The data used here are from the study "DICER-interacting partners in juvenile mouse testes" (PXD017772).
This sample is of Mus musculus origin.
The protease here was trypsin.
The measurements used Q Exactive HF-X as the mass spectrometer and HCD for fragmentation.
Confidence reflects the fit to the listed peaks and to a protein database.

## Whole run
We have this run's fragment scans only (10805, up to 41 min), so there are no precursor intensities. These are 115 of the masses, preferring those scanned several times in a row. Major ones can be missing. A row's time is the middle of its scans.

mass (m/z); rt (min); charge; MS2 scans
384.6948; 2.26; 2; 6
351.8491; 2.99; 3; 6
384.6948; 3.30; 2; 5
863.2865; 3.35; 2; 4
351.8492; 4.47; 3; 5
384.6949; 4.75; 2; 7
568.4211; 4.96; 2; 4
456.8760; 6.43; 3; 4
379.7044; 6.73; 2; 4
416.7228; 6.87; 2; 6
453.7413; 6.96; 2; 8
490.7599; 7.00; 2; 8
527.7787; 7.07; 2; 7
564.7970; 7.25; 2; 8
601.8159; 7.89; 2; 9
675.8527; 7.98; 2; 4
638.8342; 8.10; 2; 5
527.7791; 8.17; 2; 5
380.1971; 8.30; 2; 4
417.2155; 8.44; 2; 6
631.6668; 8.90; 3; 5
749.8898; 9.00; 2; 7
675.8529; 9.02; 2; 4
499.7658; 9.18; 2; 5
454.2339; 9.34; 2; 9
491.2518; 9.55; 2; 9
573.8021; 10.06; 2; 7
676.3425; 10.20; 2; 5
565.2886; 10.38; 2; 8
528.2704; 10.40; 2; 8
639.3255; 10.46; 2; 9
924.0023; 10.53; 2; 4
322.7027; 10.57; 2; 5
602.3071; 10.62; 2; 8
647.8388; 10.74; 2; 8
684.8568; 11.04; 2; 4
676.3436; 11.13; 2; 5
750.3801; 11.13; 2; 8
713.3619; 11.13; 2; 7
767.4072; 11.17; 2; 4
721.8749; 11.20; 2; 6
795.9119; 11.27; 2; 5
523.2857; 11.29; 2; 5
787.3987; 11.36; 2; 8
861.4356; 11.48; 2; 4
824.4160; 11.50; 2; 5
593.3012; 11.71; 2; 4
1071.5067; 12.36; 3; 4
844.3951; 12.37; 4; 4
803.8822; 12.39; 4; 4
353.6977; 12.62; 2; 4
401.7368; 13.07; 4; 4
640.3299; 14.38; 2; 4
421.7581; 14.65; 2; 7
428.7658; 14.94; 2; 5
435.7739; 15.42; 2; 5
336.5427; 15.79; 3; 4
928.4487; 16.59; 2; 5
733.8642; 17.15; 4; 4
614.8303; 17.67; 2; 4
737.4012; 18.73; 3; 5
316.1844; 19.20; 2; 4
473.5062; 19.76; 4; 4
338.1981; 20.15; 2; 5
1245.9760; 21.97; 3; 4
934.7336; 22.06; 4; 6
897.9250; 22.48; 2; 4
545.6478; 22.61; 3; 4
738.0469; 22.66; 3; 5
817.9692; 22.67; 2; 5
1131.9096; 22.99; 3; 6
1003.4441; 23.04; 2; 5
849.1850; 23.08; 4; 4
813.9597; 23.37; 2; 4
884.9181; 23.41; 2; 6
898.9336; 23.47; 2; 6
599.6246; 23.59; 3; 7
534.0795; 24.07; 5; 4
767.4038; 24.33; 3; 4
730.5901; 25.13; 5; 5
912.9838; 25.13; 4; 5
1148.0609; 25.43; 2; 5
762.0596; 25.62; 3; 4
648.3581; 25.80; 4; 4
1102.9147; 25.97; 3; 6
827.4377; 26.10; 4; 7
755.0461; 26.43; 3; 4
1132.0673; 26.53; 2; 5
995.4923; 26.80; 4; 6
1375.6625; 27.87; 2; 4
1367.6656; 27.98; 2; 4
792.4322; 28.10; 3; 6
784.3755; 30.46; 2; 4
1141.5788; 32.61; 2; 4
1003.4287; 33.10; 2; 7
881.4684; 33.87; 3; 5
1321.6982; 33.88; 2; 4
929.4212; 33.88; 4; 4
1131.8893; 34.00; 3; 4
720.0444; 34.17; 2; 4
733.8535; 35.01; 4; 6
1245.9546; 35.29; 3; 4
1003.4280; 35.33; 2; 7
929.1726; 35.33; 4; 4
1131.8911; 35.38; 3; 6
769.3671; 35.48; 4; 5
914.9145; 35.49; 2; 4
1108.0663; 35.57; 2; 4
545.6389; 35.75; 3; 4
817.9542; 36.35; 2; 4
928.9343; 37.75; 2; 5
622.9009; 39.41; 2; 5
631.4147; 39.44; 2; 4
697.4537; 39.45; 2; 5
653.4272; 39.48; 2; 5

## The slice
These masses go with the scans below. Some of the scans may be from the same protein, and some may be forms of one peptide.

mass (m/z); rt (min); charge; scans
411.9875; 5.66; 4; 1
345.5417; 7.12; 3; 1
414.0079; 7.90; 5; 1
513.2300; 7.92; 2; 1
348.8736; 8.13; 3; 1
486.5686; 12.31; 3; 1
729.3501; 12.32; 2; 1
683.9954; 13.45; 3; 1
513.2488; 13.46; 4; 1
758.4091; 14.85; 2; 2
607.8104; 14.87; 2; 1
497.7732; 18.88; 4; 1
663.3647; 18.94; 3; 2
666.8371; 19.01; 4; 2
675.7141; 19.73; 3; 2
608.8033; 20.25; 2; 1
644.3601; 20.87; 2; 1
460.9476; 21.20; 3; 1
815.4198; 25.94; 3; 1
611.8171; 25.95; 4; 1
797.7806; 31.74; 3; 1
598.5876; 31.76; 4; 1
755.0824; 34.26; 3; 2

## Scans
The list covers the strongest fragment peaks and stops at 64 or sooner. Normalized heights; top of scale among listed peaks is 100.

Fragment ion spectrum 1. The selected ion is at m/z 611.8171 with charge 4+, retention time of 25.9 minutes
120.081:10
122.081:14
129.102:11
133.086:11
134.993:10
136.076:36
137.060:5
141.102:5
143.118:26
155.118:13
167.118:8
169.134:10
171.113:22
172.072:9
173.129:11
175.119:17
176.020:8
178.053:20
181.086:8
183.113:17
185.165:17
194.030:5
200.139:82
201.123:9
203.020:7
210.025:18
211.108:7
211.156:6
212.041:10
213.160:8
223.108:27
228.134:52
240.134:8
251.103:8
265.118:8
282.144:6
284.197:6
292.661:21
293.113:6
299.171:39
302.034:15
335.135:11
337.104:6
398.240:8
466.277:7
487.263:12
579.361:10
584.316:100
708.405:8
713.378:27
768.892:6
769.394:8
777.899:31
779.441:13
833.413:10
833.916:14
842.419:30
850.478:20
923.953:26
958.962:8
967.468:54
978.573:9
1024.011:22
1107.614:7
Ion assignments:
m/z 120.081: imm F
m/z 136.076: imm Y
m/z 143.118: internal-AV-CO
m/z 171.113: internal-AV
m/z 172.072: internal-GN
m/z 173.129: internal-LS-CO
m/z 175.119: y1
m/z 183.113: internal-LS-H2O
m/z 185.165: internal-VL-CO
m/z 200.139: a2
m/z 201.123: internal-LS
m/z 211.108: b2-NH3
m/z 213.160: internal-VL
m/z 223.108: internal-SY-CO
m/z 228.134: b2
m/z 251.103: internal-SY
m/z 265.118: internal-YE-CO
m/z 282.144: b3-NH3
m/z 284.197: internal-LAV
m/z 293.113: internal-YE
m/z 299.171: b3
m/z 398.240: b4
m/z 466.277: y3
m/z 579.361: y4
m/z 708.405: y5
m/z 713.378: y12++
m/z 768.892: y13-H2O++
m/z 769.394: y13-NH3++
m/z 777.899: y13++
m/z 779.441: y6
m/z 833.413: b15++
m/z 833.916: b15++ isotope
m/z 842.419: y14++
m/z 850.478: y7
m/z 923.953: y15++
m/z 958.962: y16-NH3++
m/z 967.468: y16++
m/z 978.573: y8
m/z 1024.011: y17++
m/z 1107.614: y9
Interpretation: NLAVLSYEEGNFEKAAELYKR [very high]
Protein: Nephrocystin-3 (Nphp3, Q7TNH6)

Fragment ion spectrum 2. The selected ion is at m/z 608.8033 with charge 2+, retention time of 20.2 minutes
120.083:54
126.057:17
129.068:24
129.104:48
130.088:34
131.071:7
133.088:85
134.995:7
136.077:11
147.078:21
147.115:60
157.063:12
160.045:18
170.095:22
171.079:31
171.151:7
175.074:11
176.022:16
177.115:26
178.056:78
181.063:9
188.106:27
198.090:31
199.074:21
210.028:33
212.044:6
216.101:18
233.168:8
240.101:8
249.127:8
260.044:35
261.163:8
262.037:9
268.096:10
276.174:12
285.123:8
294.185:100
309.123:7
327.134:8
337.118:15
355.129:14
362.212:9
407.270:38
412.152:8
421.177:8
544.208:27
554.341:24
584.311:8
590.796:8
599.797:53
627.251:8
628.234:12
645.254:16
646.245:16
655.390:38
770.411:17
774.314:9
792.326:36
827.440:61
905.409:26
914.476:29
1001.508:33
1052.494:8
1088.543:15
Ion assignments:
m/z 120.083: imm F
m/z 129.104: y1-H2O
m/z 130.088: y1-NH3
m/z 147.078: internal-SS-CO
m/z 147.115: y1
m/z 157.063: internal-SS-H2O
m/z 175.074: internal-SS
m/z 188.106: a2
m/z 198.090: b2-H2O
m/z 199.074: b2-NH3
m/z 216.101: b2
m/z 233.168: internal-FL-CO
m/z 249.127: internal-TF
m/z 261.163: internal-FL
m/z 276.174: y2-H2O
m/z 285.123: b3-H2O
m/z 294.185: y2
m/z 362.212: internal-TFL
m/z 407.270: y3
m/z 421.177: internal-GDTF
m/z 544.208: b6-H2O
m/z 554.341: y4
m/z 599.797: parent-H2O++
m/z 645.254: b7-H2O
m/z 646.245: b7-NH3
m/z 655.390: y5
m/z 792.326: b8-H2O
m/z 827.440: y7
m/z 905.409: b9-H2O
m/z 914.476: y8
m/z 1001.508: y9
m/z 1088.543: y10
Interpretation: QSSSGDTFLFK [high]
Protein: Nephrocystin-3 (Nphp3, Q7TNH6)

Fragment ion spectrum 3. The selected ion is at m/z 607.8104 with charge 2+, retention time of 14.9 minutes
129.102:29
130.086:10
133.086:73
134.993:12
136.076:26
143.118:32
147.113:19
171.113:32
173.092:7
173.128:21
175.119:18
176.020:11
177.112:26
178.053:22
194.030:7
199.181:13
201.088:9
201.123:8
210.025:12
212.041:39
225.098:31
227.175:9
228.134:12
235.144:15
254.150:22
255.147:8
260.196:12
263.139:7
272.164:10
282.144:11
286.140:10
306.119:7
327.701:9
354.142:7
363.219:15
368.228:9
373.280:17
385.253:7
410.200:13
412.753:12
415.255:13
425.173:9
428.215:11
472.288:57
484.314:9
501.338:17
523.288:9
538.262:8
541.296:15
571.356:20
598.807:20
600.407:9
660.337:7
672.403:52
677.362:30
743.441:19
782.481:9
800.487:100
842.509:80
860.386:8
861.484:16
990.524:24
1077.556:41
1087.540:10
Ion assignments:
m/z 136.076: imm Y
m/z 175.119: y1
m/z 225.098: b2
m/z 354.142: b3
m/z 425.173: b4
m/z 538.262: b5
m/z 598.807: parent-H2O++
m/z 660.337: y5-NH3
m/z 677.362: y5
m/z 861.484: y7
m/z 990.524: y8
m/z 1077.556: y9
Interpretation: HSEALPLYER [very high]
Protein: Nephrocystin-3 (Nphp3, Q7TNH6)

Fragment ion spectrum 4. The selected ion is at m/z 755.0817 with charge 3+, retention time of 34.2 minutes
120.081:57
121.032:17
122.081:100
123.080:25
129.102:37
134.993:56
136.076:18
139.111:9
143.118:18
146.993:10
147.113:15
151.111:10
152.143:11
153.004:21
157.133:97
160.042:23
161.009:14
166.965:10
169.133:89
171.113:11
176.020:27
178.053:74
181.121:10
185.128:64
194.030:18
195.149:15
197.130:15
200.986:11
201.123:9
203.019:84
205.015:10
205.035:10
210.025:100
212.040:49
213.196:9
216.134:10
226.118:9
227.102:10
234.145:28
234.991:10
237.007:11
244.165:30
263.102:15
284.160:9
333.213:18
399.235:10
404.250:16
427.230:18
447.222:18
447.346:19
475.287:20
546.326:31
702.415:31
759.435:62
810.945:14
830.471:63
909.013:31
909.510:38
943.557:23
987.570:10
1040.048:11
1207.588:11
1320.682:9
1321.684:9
Ion assignments:
m/z 120.081: imm F
m/z 129.102: y1-H2O
m/z 147.113: y1
m/z 157.133: a2
m/z 185.128: b2
m/z 216.134: y2-H2O
m/z 234.145: y2
m/z 284.160: internal-PVS
m/z 333.213: y3
m/z 404.250: y4
m/z 447.222: b4
m/z 475.287: y5
m/z 546.326: y6
m/z 702.415: y8
m/z 759.435: y9
m/z 810.945: y17++
m/z 830.471: y10
m/z 909.013: y19++
m/z 909.510: y19++ isotope
m/z 943.557: y11
m/z 1207.588: b11
m/z 1320.682: b12
m/z 1321.684: b12 isotope
Interpretation: ALFDPVSFSKDLLAGGVAAAVSK [very high]
Protein: ADP/ATP translocase 4 (Slc25a31, Q3V132)

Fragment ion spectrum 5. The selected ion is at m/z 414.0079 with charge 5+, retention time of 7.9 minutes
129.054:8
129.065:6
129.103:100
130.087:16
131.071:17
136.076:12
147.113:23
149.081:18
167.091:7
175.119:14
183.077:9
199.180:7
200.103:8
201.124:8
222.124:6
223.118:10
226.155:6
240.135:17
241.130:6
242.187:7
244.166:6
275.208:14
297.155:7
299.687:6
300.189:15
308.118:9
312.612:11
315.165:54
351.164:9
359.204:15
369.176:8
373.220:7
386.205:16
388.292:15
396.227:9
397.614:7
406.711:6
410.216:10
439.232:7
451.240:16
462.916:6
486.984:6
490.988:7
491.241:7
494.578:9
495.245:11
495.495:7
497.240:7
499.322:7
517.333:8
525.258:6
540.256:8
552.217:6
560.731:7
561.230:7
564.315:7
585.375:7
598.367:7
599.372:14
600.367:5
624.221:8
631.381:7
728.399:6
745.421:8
Ion assignments:
m/z 129.103: y1-H2O
m/z 130.087: y1-NH3
m/z 147.113: y1
m/z 183.077: b2-NH3
m/z 200.103: b2
m/z 275.208: y2
m/z 388.292: y3
m/z 439.232: b4-H2O
m/z 494.578: y12+++
m/z 499.322: y4-H2O
m/z 517.333: y4
m/z 631.381: y5
m/z 728.399: y6-NH3
m/z 745.421: y6
Interpretation: AQKEQPC[+57.0215]NHDINNELKK [very high]
Protein: Inactive peptidyl-prolyl cis-trans isomerase FKBP6 (Fkbp6, Q91XW8)

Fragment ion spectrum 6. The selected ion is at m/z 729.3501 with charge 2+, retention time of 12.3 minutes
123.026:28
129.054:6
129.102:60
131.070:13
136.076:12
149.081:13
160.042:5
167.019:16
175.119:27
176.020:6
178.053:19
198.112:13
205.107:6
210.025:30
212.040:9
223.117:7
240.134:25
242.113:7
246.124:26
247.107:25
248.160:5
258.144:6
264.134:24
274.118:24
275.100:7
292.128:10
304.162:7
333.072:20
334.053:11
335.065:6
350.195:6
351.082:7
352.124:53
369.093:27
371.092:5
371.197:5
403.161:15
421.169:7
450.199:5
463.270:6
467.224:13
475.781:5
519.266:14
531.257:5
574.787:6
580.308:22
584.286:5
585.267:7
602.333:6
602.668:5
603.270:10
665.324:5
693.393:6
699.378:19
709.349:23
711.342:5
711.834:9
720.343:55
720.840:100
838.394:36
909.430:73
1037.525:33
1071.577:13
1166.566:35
Ion assignments:
m/z 136.076: imm Y
m/z 175.119: y1
m/z 240.134: internal-EK-H2O
m/z 258.144: internal-EK
m/z 264.134: a2
m/z 274.118: b2-H2O
m/z 275.100: b2-NH3
m/z 292.128: b2
m/z 304.162: y2
m/z 403.161: b3-H2O
m/z 421.169: b3
m/z 450.199: y3-NH3
m/z 467.224: y3
m/z 519.266: y8++
m/z 531.257: b4-H2O
m/z 574.787: y9-H2O++
m/z 580.308: y4
m/z 665.324: y10++
m/z 709.349: y5
m/z 720.343: parent-H2O++
m/z 720.840: parent-NH3++
m/z 838.394: y6
m/z 909.430: y7
m/z 1037.525: y8
m/z 1166.566: y9
Interpretation: QYEKAEELYER [very high]
Protein: Nephrocystin-3 (Nphp3, Q7TNH6)

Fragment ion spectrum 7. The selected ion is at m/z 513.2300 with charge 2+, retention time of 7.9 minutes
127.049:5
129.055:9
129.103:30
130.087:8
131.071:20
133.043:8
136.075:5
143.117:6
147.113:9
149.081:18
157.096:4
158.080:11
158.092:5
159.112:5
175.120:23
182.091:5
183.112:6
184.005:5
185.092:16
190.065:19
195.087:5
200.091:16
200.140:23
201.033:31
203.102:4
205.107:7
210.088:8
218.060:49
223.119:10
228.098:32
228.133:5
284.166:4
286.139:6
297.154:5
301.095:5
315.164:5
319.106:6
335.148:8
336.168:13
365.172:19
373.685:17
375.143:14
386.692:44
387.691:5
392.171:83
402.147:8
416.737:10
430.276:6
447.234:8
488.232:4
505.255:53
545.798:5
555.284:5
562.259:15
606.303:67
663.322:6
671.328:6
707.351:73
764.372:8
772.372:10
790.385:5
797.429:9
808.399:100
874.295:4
Ion assignments:
m/z 133.043: imm C(cam)
m/z 158.092: y1-NH3
m/z 175.120: y1
m/z 185.092: internal-TT-H2O
m/z 190.065: a2
m/z 203.102: internal-TT
m/z 218.060: b2
m/z 301.095: b3-H2O
m/z 319.106: b3
m/z 335.148: y2
m/z 375.143: y3-NH3
m/z 392.171: y3
m/z 402.147: b4-H2O
m/z 488.232: y4-NH3
m/z 505.255: y4
m/z 606.303: y5
m/z 707.351: y6
m/z 790.385: y7-H2O
m/z 808.399: y7
Interpretation: GC[+57.0215]TTTIGC[+57.0215]R [very high]
Protein: Testis-expressed protein 101 (Tex101, Q9JMI7)

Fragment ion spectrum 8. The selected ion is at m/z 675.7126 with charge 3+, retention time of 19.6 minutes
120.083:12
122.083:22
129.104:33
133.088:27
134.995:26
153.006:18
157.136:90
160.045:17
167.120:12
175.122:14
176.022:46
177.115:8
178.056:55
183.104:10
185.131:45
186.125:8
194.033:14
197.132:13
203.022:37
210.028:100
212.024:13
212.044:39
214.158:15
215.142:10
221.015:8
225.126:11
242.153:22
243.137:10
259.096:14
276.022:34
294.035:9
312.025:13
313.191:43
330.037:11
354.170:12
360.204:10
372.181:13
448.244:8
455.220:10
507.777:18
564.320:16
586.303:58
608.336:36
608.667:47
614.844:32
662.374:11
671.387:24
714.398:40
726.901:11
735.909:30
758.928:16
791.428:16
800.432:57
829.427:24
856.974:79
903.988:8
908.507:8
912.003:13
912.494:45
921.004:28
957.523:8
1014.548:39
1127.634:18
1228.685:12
Ion assignments:
m/z 157.136: a2
m/z 167.120: b2-H2O
m/z 175.122: y1
m/z 185.131: b2
m/z 186.125: internal-GK
m/z 197.132: internal-LT-H2O
m/z 214.158: internal-LQ-CO
m/z 215.142: internal-LT
m/z 225.126: internal-LE-H2O
m/z 242.153: internal-LQ
m/z 243.137: internal-LE
m/z 259.096: internal-EE
m/z 313.191: b3
m/z 354.170: internal-LEE-H2O
m/z 360.204: y3
m/z 372.181: internal-LEE
m/z 507.777: y9++
m/z 564.320: y10++
m/z 586.303: y5
m/z 614.844: y11++
m/z 671.387: y12++
m/z 714.398: y6
m/z 726.901: y13-H2O++
m/z 735.909: y13++
m/z 791.428: y14-H2O++
m/z 800.432: y14++
m/z 829.427: y7
m/z 856.974: y15++
m/z 912.003: y16-H2O++
m/z 912.494: y16-NH3++
m/z 921.004: y16++
m/z 957.523: y8
m/z 1014.548: y9
m/z 1127.634: y10
m/z 1228.685: y11
Interpretation: ALQLEELTLGKDKPENAR [high]
Protein: Nephrocystin-3 (Nphp3, Q7TNH6)

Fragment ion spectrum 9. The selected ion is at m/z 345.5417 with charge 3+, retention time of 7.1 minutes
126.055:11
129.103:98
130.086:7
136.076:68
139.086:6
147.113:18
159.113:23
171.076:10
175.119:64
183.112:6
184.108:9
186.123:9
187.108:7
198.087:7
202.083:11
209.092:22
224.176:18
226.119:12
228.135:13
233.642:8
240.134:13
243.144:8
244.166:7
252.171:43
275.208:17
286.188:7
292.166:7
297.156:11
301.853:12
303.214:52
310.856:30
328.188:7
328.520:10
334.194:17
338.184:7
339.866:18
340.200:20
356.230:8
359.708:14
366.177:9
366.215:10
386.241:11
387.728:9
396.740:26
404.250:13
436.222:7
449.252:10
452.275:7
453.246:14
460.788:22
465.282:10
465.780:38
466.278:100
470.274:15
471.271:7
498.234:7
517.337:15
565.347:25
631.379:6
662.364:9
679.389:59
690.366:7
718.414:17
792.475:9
Ion assignments:
m/z 136.076: imm Y
m/z 175.119: y1
m/z 226.119: b2-NH3
m/z 228.135: internal-IN
m/z 233.642: y3++
m/z 243.144: b2
m/z 286.188: y2-NH3
m/z 292.166: internal-YK
m/z 303.214: y2
m/z 339.866: parent-NH3+++
m/z 340.200: y5++
m/z 356.230: b3
m/z 396.740: y6++
m/z 449.252: y3-NH3
m/z 452.275: y7-NH3++
m/z 453.246: b4-NH3
m/z 460.788: y7++
m/z 466.278: y3
m/z 470.274: b4
m/z 565.347: y4
m/z 662.364: y5-NH3
m/z 679.389: y5
m/z 792.475: y6
Interpretation: NKINVYKR [very high]
Protein: Nucleolar protein 16 (Nop16, Q9CPT5)

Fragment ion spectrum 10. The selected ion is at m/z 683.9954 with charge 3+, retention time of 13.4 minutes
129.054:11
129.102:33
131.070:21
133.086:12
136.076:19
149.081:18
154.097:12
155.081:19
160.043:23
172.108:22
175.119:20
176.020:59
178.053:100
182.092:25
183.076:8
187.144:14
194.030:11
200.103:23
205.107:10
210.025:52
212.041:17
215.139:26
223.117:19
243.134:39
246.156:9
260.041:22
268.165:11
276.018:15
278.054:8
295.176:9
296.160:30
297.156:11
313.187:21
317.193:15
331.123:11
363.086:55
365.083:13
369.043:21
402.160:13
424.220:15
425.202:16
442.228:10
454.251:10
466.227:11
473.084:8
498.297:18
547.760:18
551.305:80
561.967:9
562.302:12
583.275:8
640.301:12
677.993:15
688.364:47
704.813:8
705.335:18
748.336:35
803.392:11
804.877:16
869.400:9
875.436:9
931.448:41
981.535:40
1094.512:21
Ion assignments:
m/z 136.076: imm Y
m/z 172.108: a2
m/z 175.119: y1
m/z 182.092: b2-H2O
m/z 183.076: b2-NH3
m/z 200.103: b2
m/z 215.139: internal-LE-CO
m/z 243.134: internal-LE
m/z 246.156: y2
m/z 295.176: b3-H2O
m/z 296.160: b3-NH3
m/z 313.187: b3
m/z 317.193: y3
m/z 331.123: internal-SEN
m/z 402.160: internal-SENA
m/z 424.220: b4-H2O
m/z 425.202: b4-NH3
m/z 442.228: b4
m/z 454.251: y4
m/z 466.227: y9++
m/z 547.760: y10++
m/z 551.305: y5
m/z 583.275: y11++
m/z 640.301: y12++
m/z 677.993: parent-H2O+++
m/z 688.364: y6
m/z 748.336: y14++
m/z 803.392: y7
m/z 804.877: y15++
m/z 869.400: y16++
m/z 931.448: y9
m/z 1094.512: y10
Interpretation: QALEISENAYGADHPHAAR [very high]
Protein: Nephrocystin-3 (Nphp3, Q7TNH6)

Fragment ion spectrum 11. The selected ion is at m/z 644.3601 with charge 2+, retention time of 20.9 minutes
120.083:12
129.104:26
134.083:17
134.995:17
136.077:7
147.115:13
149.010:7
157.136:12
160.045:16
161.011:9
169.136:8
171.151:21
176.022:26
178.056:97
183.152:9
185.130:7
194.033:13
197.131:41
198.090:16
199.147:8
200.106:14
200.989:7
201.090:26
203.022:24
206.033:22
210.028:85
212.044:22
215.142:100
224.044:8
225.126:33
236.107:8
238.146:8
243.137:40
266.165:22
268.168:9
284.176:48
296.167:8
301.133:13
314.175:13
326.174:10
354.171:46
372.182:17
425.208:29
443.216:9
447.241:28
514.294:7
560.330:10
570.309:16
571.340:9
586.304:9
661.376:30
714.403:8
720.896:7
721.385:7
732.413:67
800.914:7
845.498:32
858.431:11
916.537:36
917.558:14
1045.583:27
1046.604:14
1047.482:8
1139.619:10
Ion assignments:
m/z 129.104: y1-H2O
m/z 136.077: imm Y
m/z 147.115: y1
m/z 157.136: internal-AL-CO
m/z 185.130: internal-AL
m/z 201.090: internal-EA
m/z 215.142: a2
m/z 225.126: b2-H2O
m/z 243.137: b2
m/z 266.165: y2-H2O
m/z 284.176: y2
m/z 296.167: internal-LEA-H2O
m/z 301.133: internal-YH
m/z 314.175: internal-LEA
m/z 354.171: b3-H2O
m/z 372.182: b3
m/z 425.208: b4-H2O
m/z 443.216: b4
m/z 447.241: y3
m/z 514.294: y9-H2O++
m/z 560.330: y4
m/z 661.376: y5
m/z 714.403: y6-H2O
m/z 732.413: y6
m/z 845.498: y7
m/z 916.537: y8
m/z 1045.583: y9
Interpretation: ELEALATLYHK [high]
Protein: Nephrocystin-3 (Nphp3, Q7TNH6)

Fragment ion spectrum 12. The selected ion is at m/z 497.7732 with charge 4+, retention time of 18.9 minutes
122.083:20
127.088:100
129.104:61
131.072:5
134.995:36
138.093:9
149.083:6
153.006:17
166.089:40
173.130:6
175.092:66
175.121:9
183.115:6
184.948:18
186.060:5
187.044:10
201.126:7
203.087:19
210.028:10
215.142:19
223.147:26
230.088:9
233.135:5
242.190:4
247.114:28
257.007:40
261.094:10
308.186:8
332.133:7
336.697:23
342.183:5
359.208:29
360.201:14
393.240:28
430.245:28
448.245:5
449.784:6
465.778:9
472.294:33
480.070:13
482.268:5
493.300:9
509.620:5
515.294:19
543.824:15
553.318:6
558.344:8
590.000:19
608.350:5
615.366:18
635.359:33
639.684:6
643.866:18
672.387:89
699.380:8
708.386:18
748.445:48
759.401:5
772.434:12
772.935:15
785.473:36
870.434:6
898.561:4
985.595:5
Ion assignments:
m/z 173.130: internal-SL-CO
m/z 175.092: a2
m/z 175.121: y1
m/z 183.115: internal-SL-H2O
m/z 201.126: internal-SL
m/z 203.087: b2
m/z 242.190: internal-IK
m/z 261.094: internal-ME
m/z 308.186: y6++
m/z 332.133: b3
m/z 336.697: y7++
m/z 342.183: y3-NH3
m/z 359.208: y3
m/z 393.240: y8++
m/z 430.245: y4
m/z 449.784: y9++
m/z 493.300: y10++
m/z 515.294: y15+++
m/z 543.824: y11++
m/z 558.344: y5
m/z 608.350: y12++
m/z 615.366: y6
m/z 635.359: y13-NH3++
m/z 639.684: y18+++
m/z 643.866: y13++
m/z 672.387: y7
m/z 699.380: y14-H2O++
m/z 708.386: y14++
m/z 772.434: y15++
m/z 772.935: y15++ isotope
m/z 785.473: y8
m/z 898.561: y9
m/z 985.595: y10
Interpretation: AMEIKEAETSLLGGKAPSR [high]
Protein: Nephrocystin-3 (Nphp3, Q7TNH6)

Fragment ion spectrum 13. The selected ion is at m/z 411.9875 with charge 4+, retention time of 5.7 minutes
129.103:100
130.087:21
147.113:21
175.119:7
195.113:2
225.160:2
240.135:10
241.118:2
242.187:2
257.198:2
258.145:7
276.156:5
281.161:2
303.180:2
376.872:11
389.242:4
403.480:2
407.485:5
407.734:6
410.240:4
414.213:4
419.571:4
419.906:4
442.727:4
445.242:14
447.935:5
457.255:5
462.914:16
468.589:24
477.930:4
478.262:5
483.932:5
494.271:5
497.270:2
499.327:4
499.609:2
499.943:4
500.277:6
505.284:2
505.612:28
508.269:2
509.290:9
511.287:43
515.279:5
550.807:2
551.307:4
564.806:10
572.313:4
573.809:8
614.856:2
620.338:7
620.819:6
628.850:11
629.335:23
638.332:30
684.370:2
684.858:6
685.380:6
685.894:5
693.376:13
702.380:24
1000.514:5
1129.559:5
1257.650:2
Ion assignments:
m/z 129.103: y1-H2O
m/z 130.087: y1-NH3
m/z 147.113: y1
m/z 240.135: b2-H2O
m/z 241.118: b2-NH3
m/z 258.145: b2
m/z 276.156: y2
m/z 389.242: y3
m/z 407.485: parent-H2O++++
m/z 407.734: b7++
m/z 419.571: b11+++
m/z 419.906: b11+++ isotope
m/z 457.255: y8-NH3++
m/z 499.327: b4
m/z 500.277: b13+++
m/z 509.290: y9++
m/z 564.806: y10-H2O++
m/z 573.809: y10++
m/z 620.338: b11-NH3++
m/z 628.850: b11++
m/z 685.894: y12-NH3++
Interpretation: KEKIESVSLLELEK [very low]
Protein: SCO1 cytochrome c oxidase assembly protein (Sco1, Q5SUD5), if the peptide is right

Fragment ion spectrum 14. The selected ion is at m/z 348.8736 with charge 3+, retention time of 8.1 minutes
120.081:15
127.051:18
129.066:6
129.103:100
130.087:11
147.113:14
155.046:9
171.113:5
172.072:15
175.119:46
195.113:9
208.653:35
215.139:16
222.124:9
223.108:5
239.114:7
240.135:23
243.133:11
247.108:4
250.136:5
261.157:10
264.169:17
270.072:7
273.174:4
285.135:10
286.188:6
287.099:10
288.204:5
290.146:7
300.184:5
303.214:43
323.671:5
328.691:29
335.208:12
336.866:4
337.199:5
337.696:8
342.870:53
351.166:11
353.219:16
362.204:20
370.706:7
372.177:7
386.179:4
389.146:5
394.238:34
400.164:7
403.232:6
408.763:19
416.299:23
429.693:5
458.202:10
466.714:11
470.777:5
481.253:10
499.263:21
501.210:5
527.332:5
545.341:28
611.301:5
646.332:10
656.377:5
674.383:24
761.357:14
Ion assignments:
m/z 175.119: y1
m/z 208.653: y3++
m/z 215.139: internal-LE-CO
m/z 240.135: b2-H2O
m/z 243.133: internal-LE
m/z 264.169: y4-H2O++
m/z 273.174: y4++
m/z 286.188: y2-NH3
m/z 303.214: y2
m/z 328.691: y5-H2O++
m/z 337.696: y5++
m/z 342.870: parent-H2O+++
m/z 353.219: b3-H2O
m/z 372.177: internal-LEE
m/z 394.238: y6++
m/z 416.299: y3
m/z 527.332: y4-H2O
m/z 545.341: y4
m/z 611.301: b5-H2O
m/z 656.377: y5-H2O
m/z 674.383: y5
Interpretation: EKLEELKR [high]
Protein: Putative RNA-binding protein Luc7-like 2 (Luc7l2, Q7TNC4)
Likely interfering peptide: LGNDFHTNK, charge 3, m/z 349.17; its peaks: y1 147.113, b2 171.113, y2 261.157, y3 362.204, y4 499.263, y5 646.332, y6 761.357

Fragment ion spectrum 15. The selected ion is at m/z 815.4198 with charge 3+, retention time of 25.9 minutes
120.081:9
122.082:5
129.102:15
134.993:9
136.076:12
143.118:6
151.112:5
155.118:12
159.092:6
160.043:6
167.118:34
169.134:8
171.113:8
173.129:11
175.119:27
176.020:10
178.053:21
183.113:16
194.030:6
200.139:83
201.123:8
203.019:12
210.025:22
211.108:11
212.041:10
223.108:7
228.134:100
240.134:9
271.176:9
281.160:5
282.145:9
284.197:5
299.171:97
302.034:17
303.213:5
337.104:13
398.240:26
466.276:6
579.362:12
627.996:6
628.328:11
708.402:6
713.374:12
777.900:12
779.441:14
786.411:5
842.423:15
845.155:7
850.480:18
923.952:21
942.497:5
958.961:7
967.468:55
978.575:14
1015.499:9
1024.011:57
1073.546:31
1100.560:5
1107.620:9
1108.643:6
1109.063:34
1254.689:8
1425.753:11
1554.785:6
The same neutral mass as scan 1, in a different charge state and at about the same time. The peaks in common include that scan's y8, y9, y12++, y13++, y14++, y15++, y16++ and y17++.
Ion assignments:
m/z 120.081: imm F
m/z 136.076: imm Y
m/z 143.118: internal-AV-CO
m/z 171.113: internal-AV
m/z 173.129: internal-LS-CO
m/z 175.119: y1
m/z 183.113: internal-LS-H2O
m/z 200.139: a2
m/z 201.123: internal-LS
m/z 211.108: b2-NH3
m/z 228.134: b2
m/z 271.176: a3
m/z 281.160: b3-H2O
m/z 282.145: b3-NH3
m/z 284.197: internal-LAV
m/z 299.171: b3
m/z 303.213: y2
m/z 398.240: b4
m/z 466.276: y3
m/z 579.362: y4
m/z 708.402: y5
m/z 713.374: y12++
m/z 777.900: y13++
m/z 779.441: y6
m/z 842.423: y14++
m/z 850.480: y7
m/z 923.952: y15++
m/z 958.961: y16-NH3++
m/z 967.468: y16++
m/z 978.575: y8
m/z 1015.499: y17-NH3++
m/z 1024.011: y17++
m/z 1073.546: y18++
m/z 1100.560: y19-NH3++
m/z 1107.620: y9
m/z 1109.063: y19++
m/z 1254.689: y10
m/z 1425.753: y12
m/z 1554.785: y13
Interpretation: NLAVLSYEEGNFEKAAELYKR [very high]
Protein: Nephrocystin-3 (Nphp3, Q7TNH6)

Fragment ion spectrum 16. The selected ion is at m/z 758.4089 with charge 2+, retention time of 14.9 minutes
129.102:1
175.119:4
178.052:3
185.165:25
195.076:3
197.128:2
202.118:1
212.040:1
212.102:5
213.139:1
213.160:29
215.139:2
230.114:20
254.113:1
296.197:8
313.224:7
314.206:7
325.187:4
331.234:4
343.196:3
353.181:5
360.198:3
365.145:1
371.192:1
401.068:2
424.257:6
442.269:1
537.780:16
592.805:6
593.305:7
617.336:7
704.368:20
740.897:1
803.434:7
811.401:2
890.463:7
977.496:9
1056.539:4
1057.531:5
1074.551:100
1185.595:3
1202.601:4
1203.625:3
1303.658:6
Ion assignments: none
Interpretation: unassigned

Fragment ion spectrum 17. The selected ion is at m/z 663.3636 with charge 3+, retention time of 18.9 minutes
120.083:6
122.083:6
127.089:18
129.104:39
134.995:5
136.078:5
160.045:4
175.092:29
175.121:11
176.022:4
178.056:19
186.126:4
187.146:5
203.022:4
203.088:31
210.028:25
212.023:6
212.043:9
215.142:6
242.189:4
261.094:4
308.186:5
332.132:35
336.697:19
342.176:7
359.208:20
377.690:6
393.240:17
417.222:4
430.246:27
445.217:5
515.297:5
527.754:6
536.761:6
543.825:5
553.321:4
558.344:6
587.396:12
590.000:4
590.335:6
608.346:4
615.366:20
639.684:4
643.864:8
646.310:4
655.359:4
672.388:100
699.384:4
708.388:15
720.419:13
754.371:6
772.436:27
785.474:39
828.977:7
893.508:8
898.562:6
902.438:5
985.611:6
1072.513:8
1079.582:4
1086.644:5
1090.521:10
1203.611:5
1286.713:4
The same neutral mass as scan 12, in a different charge state and at about the same time. Shared peaks include that scan's y8++, y9, y11++, y12++, y13++, y14++, y15++ and y18+++.
Ion assignments:
m/z 175.092: a2
m/z 175.121: y1
m/z 186.126: internal-GK
m/z 203.088: b2
m/z 242.189: internal-IK
m/z 261.094: internal-ME
m/z 308.186: y6++
m/z 332.132: b3
m/z 336.697: y7++
m/z 359.208: y3
m/z 393.240: y8++
m/z 417.222: a4
m/z 430.246: y4
m/z 445.217: b4
m/z 536.761: b10-H2O++
m/z 543.825: y11++
m/z 558.344: y5
m/z 608.346: y12++
m/z 615.366: y6
m/z 639.684: y18+++
m/z 643.864: y13++
m/z 655.359: y7-NH3
m/z 672.388: y7
m/z 699.384: y14-H2O++
m/z 708.388: y14++
m/z 772.436: y15++
m/z 785.474: y8
m/z 828.977: y16++
m/z 893.508: y17++
m/z 898.562: y9
m/z 902.438: b8
m/z 1072.513: b10-H2O
m/z 1086.644: y11
m/z 1090.521: b10
m/z 1203.611: b11
m/z 1286.713: y13
Interpretation: AMEIKEAETSLLGGKAPSR [high]
Protein: Nephrocystin-3 (Nphp3, Q7TNH6)

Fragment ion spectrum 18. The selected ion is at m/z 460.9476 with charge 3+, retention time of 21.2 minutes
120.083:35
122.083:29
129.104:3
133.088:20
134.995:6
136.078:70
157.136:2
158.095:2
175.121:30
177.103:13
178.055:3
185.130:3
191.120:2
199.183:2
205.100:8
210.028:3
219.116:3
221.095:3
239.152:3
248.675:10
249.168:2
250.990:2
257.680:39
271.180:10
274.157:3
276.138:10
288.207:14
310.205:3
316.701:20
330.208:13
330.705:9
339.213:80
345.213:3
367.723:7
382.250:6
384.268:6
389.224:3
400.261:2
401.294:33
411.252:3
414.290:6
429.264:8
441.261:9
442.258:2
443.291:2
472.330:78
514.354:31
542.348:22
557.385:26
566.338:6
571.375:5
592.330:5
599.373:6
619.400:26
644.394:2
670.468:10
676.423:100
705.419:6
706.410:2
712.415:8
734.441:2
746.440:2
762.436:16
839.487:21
Ion assignments:
m/z 120.083: imm F
m/z 136.078: imm Y
m/z 157.136: internal-AL-CO
m/z 158.095: y1-NH3
m/z 175.121: y1
m/z 177.103: internal-GF-CO
m/z 185.130: internal-AL
m/z 191.120: internal-FA-CO
m/z 205.100: internal-GF
m/z 219.116: internal-FA
m/z 221.095: internal-YG
m/z 271.180: y2-NH3
m/z 276.138: internal-GFA
m/z 288.207: y2
m/z 310.205: y5++
m/z 384.268: y3-NH3
m/z 389.224: internal-GFAL
m/z 401.294: y3
m/z 411.252: b4-H2O
m/z 429.264: b4
m/z 472.330: y4
m/z 514.354: a5
m/z 542.348: b5
m/z 619.400: y5
m/z 676.423: y6
m/z 705.419: b6
m/z 734.441: a7
m/z 762.436: b7
m/z 839.487: y7
Interpretation: RKGSLYGFALLR [high]
Protein: Nephrocystin-3 (Nphp3, Q7TNH6)

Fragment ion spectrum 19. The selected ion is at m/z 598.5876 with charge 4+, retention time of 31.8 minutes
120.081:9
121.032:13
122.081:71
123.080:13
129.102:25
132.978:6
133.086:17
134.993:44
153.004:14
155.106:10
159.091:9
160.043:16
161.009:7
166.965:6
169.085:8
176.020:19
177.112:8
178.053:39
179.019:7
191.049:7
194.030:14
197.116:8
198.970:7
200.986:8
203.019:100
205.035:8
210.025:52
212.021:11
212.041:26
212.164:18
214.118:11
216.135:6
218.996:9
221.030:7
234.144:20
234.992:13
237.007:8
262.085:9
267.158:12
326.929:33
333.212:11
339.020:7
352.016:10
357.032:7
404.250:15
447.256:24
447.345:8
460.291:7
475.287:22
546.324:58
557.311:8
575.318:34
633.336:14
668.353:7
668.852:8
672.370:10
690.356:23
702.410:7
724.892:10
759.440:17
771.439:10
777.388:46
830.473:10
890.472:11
Relative to scan 4, the neutral mass is about 128.10 Da heavier. Recurring here: scan 4's y2, y3, y4, y5, y6, y8, y9 and y10. Shifted by that mass: scan 4's b4 to 575.318 (b5 here).
Ion assignments:
m/z 120.081: imm F
m/z 129.102: y1-H2O
m/z 214.118: internal-GGV
m/z 216.135: y2-H2O
m/z 234.144: y2
m/z 333.212: y3
m/z 404.250: y4
m/z 460.291: b4
m/z 475.287: y5
m/z 546.324: y6
m/z 557.311: b5-H2O
m/z 575.318: b5
m/z 668.353: b12++
m/z 668.852: b12++ isotope
m/z 672.370: b6
m/z 702.410: y8
m/z 724.892: b13++
m/z 759.440: y9
m/z 771.439: b7
m/z 830.473: y10
Interpretation: KALFDPVSFSKDLLAGGVAAAVSK [very high]
Protein: ADP/ATP translocase 4 (Slc25a31, Q3V132)

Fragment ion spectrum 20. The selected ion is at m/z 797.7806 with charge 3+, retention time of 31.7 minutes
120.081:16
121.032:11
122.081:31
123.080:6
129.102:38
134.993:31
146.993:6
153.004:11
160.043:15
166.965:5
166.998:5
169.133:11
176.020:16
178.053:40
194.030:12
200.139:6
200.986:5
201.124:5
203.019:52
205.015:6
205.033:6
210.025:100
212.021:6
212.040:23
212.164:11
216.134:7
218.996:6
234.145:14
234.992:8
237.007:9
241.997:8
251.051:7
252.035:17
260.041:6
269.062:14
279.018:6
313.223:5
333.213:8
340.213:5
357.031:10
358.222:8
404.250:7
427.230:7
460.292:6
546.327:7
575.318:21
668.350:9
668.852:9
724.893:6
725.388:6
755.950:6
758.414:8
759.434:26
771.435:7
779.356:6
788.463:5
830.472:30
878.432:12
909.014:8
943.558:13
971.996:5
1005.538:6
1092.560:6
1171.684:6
The same neutral mass as scan 19, at another charge and at about the same time. Shared peaks include that scan's b12++, b13++, y2, y3, y4, y6, y9 and y10.
Ion assignments:
m/z 120.081: imm F
m/z 129.102: y1-H2O
m/z 200.139: b2
m/z 216.134: y2-H2O
m/z 234.145: y2
m/z 313.223: b3
m/z 333.213: y3
m/z 404.250: y4
m/z 460.292: b4
m/z 546.327: y6
m/z 575.318: b5
m/z 668.350: b12++
m/z 668.852: b12++ isotope
m/z 724.893: b13++
m/z 725.388: b13++ isotope
m/z 759.434: y9
m/z 771.435: b7
m/z 830.472: y10
m/z 909.014: y19++
m/z 943.558: y11
m/z 1005.538: b9
Interpretation: KALFDPVSFSKDLLAGGVAAAVSK [very high]
Protein: ADP/ATP translocase 4 (Slc25a31, Q3V132)

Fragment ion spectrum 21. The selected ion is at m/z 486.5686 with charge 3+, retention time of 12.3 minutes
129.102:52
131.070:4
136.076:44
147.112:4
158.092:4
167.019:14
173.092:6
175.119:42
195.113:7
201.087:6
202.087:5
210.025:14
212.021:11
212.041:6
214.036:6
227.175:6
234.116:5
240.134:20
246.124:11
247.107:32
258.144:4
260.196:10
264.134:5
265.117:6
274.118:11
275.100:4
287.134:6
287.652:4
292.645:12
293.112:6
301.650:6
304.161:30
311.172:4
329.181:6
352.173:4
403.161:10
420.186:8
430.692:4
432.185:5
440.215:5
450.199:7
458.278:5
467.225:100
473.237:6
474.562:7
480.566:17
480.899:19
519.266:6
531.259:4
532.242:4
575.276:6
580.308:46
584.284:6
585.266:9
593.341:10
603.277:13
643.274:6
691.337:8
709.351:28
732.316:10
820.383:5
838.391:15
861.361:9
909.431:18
Same neutral mass as scan 6, at another charge and at about the same time. Recurring here: that scan's y1, y2, y3, y4, y5, y6, y7 and y8++.
Ion assignments:
m/z 136.076: imm Y
m/z 158.092: y1-NH3
m/z 173.092: internal-AE-CO
m/z 175.119: y1
m/z 201.087: internal-AE
m/z 234.116: y3++
m/z 240.134: internal-EK-H2O
m/z 258.144: internal-EK
m/z 264.134: a2
m/z 265.117: internal-YE-CO
m/z 274.118: b2-H2O
m/z 275.100: b2-NH3
m/z 287.134: y2-NH3
m/z 293.112: internal-YE
m/z 301.650: b5-H2O++
m/z 304.161: y2
m/z 311.172: internal-EKA-H2O
m/z 329.181: internal-EKA
m/z 403.161: b3-H2O
m/z 430.692: b7-H2O++
m/z 450.199: y3-NH3
m/z 467.225: y3
m/z 480.566: parent-H2O+++
m/z 480.899: parent-H2O+++ isotope
m/z 519.266: y8++
m/z 531.259: b4-H2O
m/z 532.242: b4-NH3
m/z 575.276: y9-NH3++
m/z 580.308: y4
m/z 603.277: b5-NH3
m/z 691.337: y5-H2O
m/z 709.351: y5
m/z 732.316: b6-NH3
m/z 820.383: y6-H2O
m/z 838.391: y6
m/z 861.361: b7-NH3
m/z 909.431: y7
Interpretation: QYEKAEELYER [very high]
Protein: Nephrocystin-3 (Nphp3, Q7TNH6)

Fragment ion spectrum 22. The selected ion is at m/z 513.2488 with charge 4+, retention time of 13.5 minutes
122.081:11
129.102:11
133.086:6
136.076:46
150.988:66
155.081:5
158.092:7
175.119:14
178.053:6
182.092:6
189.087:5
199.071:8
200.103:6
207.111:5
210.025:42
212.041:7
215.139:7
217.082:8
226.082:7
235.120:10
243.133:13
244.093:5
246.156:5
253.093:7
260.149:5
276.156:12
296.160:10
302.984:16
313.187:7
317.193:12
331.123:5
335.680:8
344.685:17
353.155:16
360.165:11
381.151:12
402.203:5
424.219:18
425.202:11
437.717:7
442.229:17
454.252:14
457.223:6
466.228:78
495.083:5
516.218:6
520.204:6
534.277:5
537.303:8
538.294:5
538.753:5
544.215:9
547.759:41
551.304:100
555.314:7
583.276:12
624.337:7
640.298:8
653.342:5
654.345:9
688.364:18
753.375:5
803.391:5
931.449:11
The same neutral mass as scan 10, at another charge and at about the same time. The peaks in common include that scan's y5, y6, y7, y9, y9++, y10++, y11++ and y12++.
Ion assignments:
m/z 136.076: imm Y
m/z 158.092: y1-NH3
m/z 175.119: y1
m/z 182.092: b2-H2O
m/z 189.087: internal-SE-CO
m/z 199.071: internal-SE-H2O
m/z 200.103: b2
m/z 215.139: internal-LE-CO
m/z 217.082: internal-SE
m/z 226.082: internal-EN-H2O
m/z 235.120: internal-HP
m/z 243.133: internal-LE
m/z 244.093: internal-EN
m/z 246.156: y2
m/z 253.093: internal-DH
m/z 276.156: y5++
m/z 296.160: b3-NH3
m/z 313.187: b3
m/z 317.193: y3
m/z 331.123: internal-SEN
m/z 344.685: y6++
m/z 381.151: internal-GADH
m/z 402.203: y7++
m/z 424.219: b4-H2O
m/z 425.202: b4-NH3
m/z 437.717: y8++
m/z 442.229: b4
m/z 454.252: y4
m/z 457.223: y9-H2O++
m/z 466.228: y9++
m/z 534.277: y5-NH3
m/z 537.303: b5-H2O
m/z 538.753: y10-H2O++
m/z 547.759: y10++
m/z 551.304: y5
m/z 555.314: b5
m/z 583.276: y11++
m/z 624.337: b6-H2O
m/z 640.298: y12++
m/z 688.364: y6
m/z 753.375: b7-H2O
m/z 803.391: y7
m/z 931.449: y9
Interpretation: QALEISENAYGADHPHAAR [very high]
Protein: Nephrocystin-3 (Nphp3, Q7TNH6)

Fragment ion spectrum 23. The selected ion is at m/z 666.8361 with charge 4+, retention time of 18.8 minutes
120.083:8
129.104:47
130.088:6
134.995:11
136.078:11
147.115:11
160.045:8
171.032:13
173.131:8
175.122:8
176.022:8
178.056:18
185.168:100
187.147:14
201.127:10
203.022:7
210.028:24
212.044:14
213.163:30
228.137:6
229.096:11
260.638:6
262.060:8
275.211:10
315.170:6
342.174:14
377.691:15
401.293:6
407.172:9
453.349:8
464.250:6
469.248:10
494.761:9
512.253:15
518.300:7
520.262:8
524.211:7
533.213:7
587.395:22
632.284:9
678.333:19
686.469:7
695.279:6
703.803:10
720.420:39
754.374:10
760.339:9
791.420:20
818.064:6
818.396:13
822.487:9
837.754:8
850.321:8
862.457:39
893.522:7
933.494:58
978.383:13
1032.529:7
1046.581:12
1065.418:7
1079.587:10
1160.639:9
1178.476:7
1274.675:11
Ion assignments:
m/z 129.104: y1-H2O
m/z 130.088: y1-NH3
m/z 147.115: y1
m/z 185.168: a2
m/z 213.163: b2
m/z 275.211: y2
m/z 315.170: internal-SLN
m/z 407.172: internal-GPDH
m/z 518.300: y4
m/z 678.333: y5
m/z 791.420: y6
m/z 818.064: y22+++
m/z 818.396: y22+++ isotope
m/z 862.457: y7
m/z 933.494: y8
m/z 1046.581: y9
m/z 1274.675: y11
Interpretation: VLGPDHPDC[+57.0215]AQSLNNLAALC[+57.0215]NEKK [high]
Protein: Nephrocystin-3 (Nphp3, Q7TNH6)

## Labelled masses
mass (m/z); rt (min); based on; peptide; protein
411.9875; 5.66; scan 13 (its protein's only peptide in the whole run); KEKIESVSLLELEK (only a guess); Sco1, if the peptide is right (rests on one peptide)
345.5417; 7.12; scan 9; NKINVYKR; Nop16
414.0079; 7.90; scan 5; AQKEQPC[+57.0215]NHDINNELKK; Fkbp6
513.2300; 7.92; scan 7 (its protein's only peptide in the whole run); GC[+57.0215]TTTIGC[+57.0215]R; Tex101 (rests on one peptide)
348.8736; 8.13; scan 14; EKLEELKR; Luc7l2
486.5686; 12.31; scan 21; QYEKAEELYER; Nphp3
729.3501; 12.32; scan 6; QYEKAEELYER; Nphp3
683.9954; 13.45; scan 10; QALEISENAYGADHPHAAR; Nphp3
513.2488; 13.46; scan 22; QALEISENAYGADHPHAAR; Nphp3
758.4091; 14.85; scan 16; unknown; -
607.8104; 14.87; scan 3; HSEALPLYER; Nphp3
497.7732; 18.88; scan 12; AMEIKEAETSLLGGKAPSR; Nphp3
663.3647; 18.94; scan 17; AMEIKEAETSLLGGKAPSR; Nphp3
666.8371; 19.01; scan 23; VLGPDHPDC[+57.0215]AQSLNNLAALC[+57.0215]NEKK; Nphp3
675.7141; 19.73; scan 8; ALQLEELTLGKDKPENAR; Nphp3
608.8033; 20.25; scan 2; QSSSGDTFLFK; Nphp3
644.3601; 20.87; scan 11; ELEALATLYHK; Nphp3
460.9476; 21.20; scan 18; RKGSLYGFALLR; Nphp3
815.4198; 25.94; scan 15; NLAVLSYEEGNFEKAAELYKR; Nphp3
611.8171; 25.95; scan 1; NLAVLSYEEGNFEKAAELYKR; Nphp3
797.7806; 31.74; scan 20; KALFDPVSFSKDLLAGGVAAAVSK; Slc25a31
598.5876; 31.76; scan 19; KALFDPVSFSKDLLAGGVAAAVSK; Slc25a31
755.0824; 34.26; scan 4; ALFDPVSFSKDLLAGGVAAAVSK; Slc25a31

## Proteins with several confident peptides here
- Scans 1, 2, 3, 6, 8, 10, 11, 12, 15, 17, 18, 21, 22 and 23: 10 peptides of Nephrocystin-3 (Nphp3, Q7TNH6). These scans cover residues 1005-1034, 1058-1069, 1072-1089, 1121-1155, 1230-1239 and 1261-1311 of its 1325 residues.
- Scans 4, 19 and 20: 2 peptides of ADP/ATP translocase 4 (Slc25a31, Q3V132). These scans cover residues 13-36 of its 320 residues.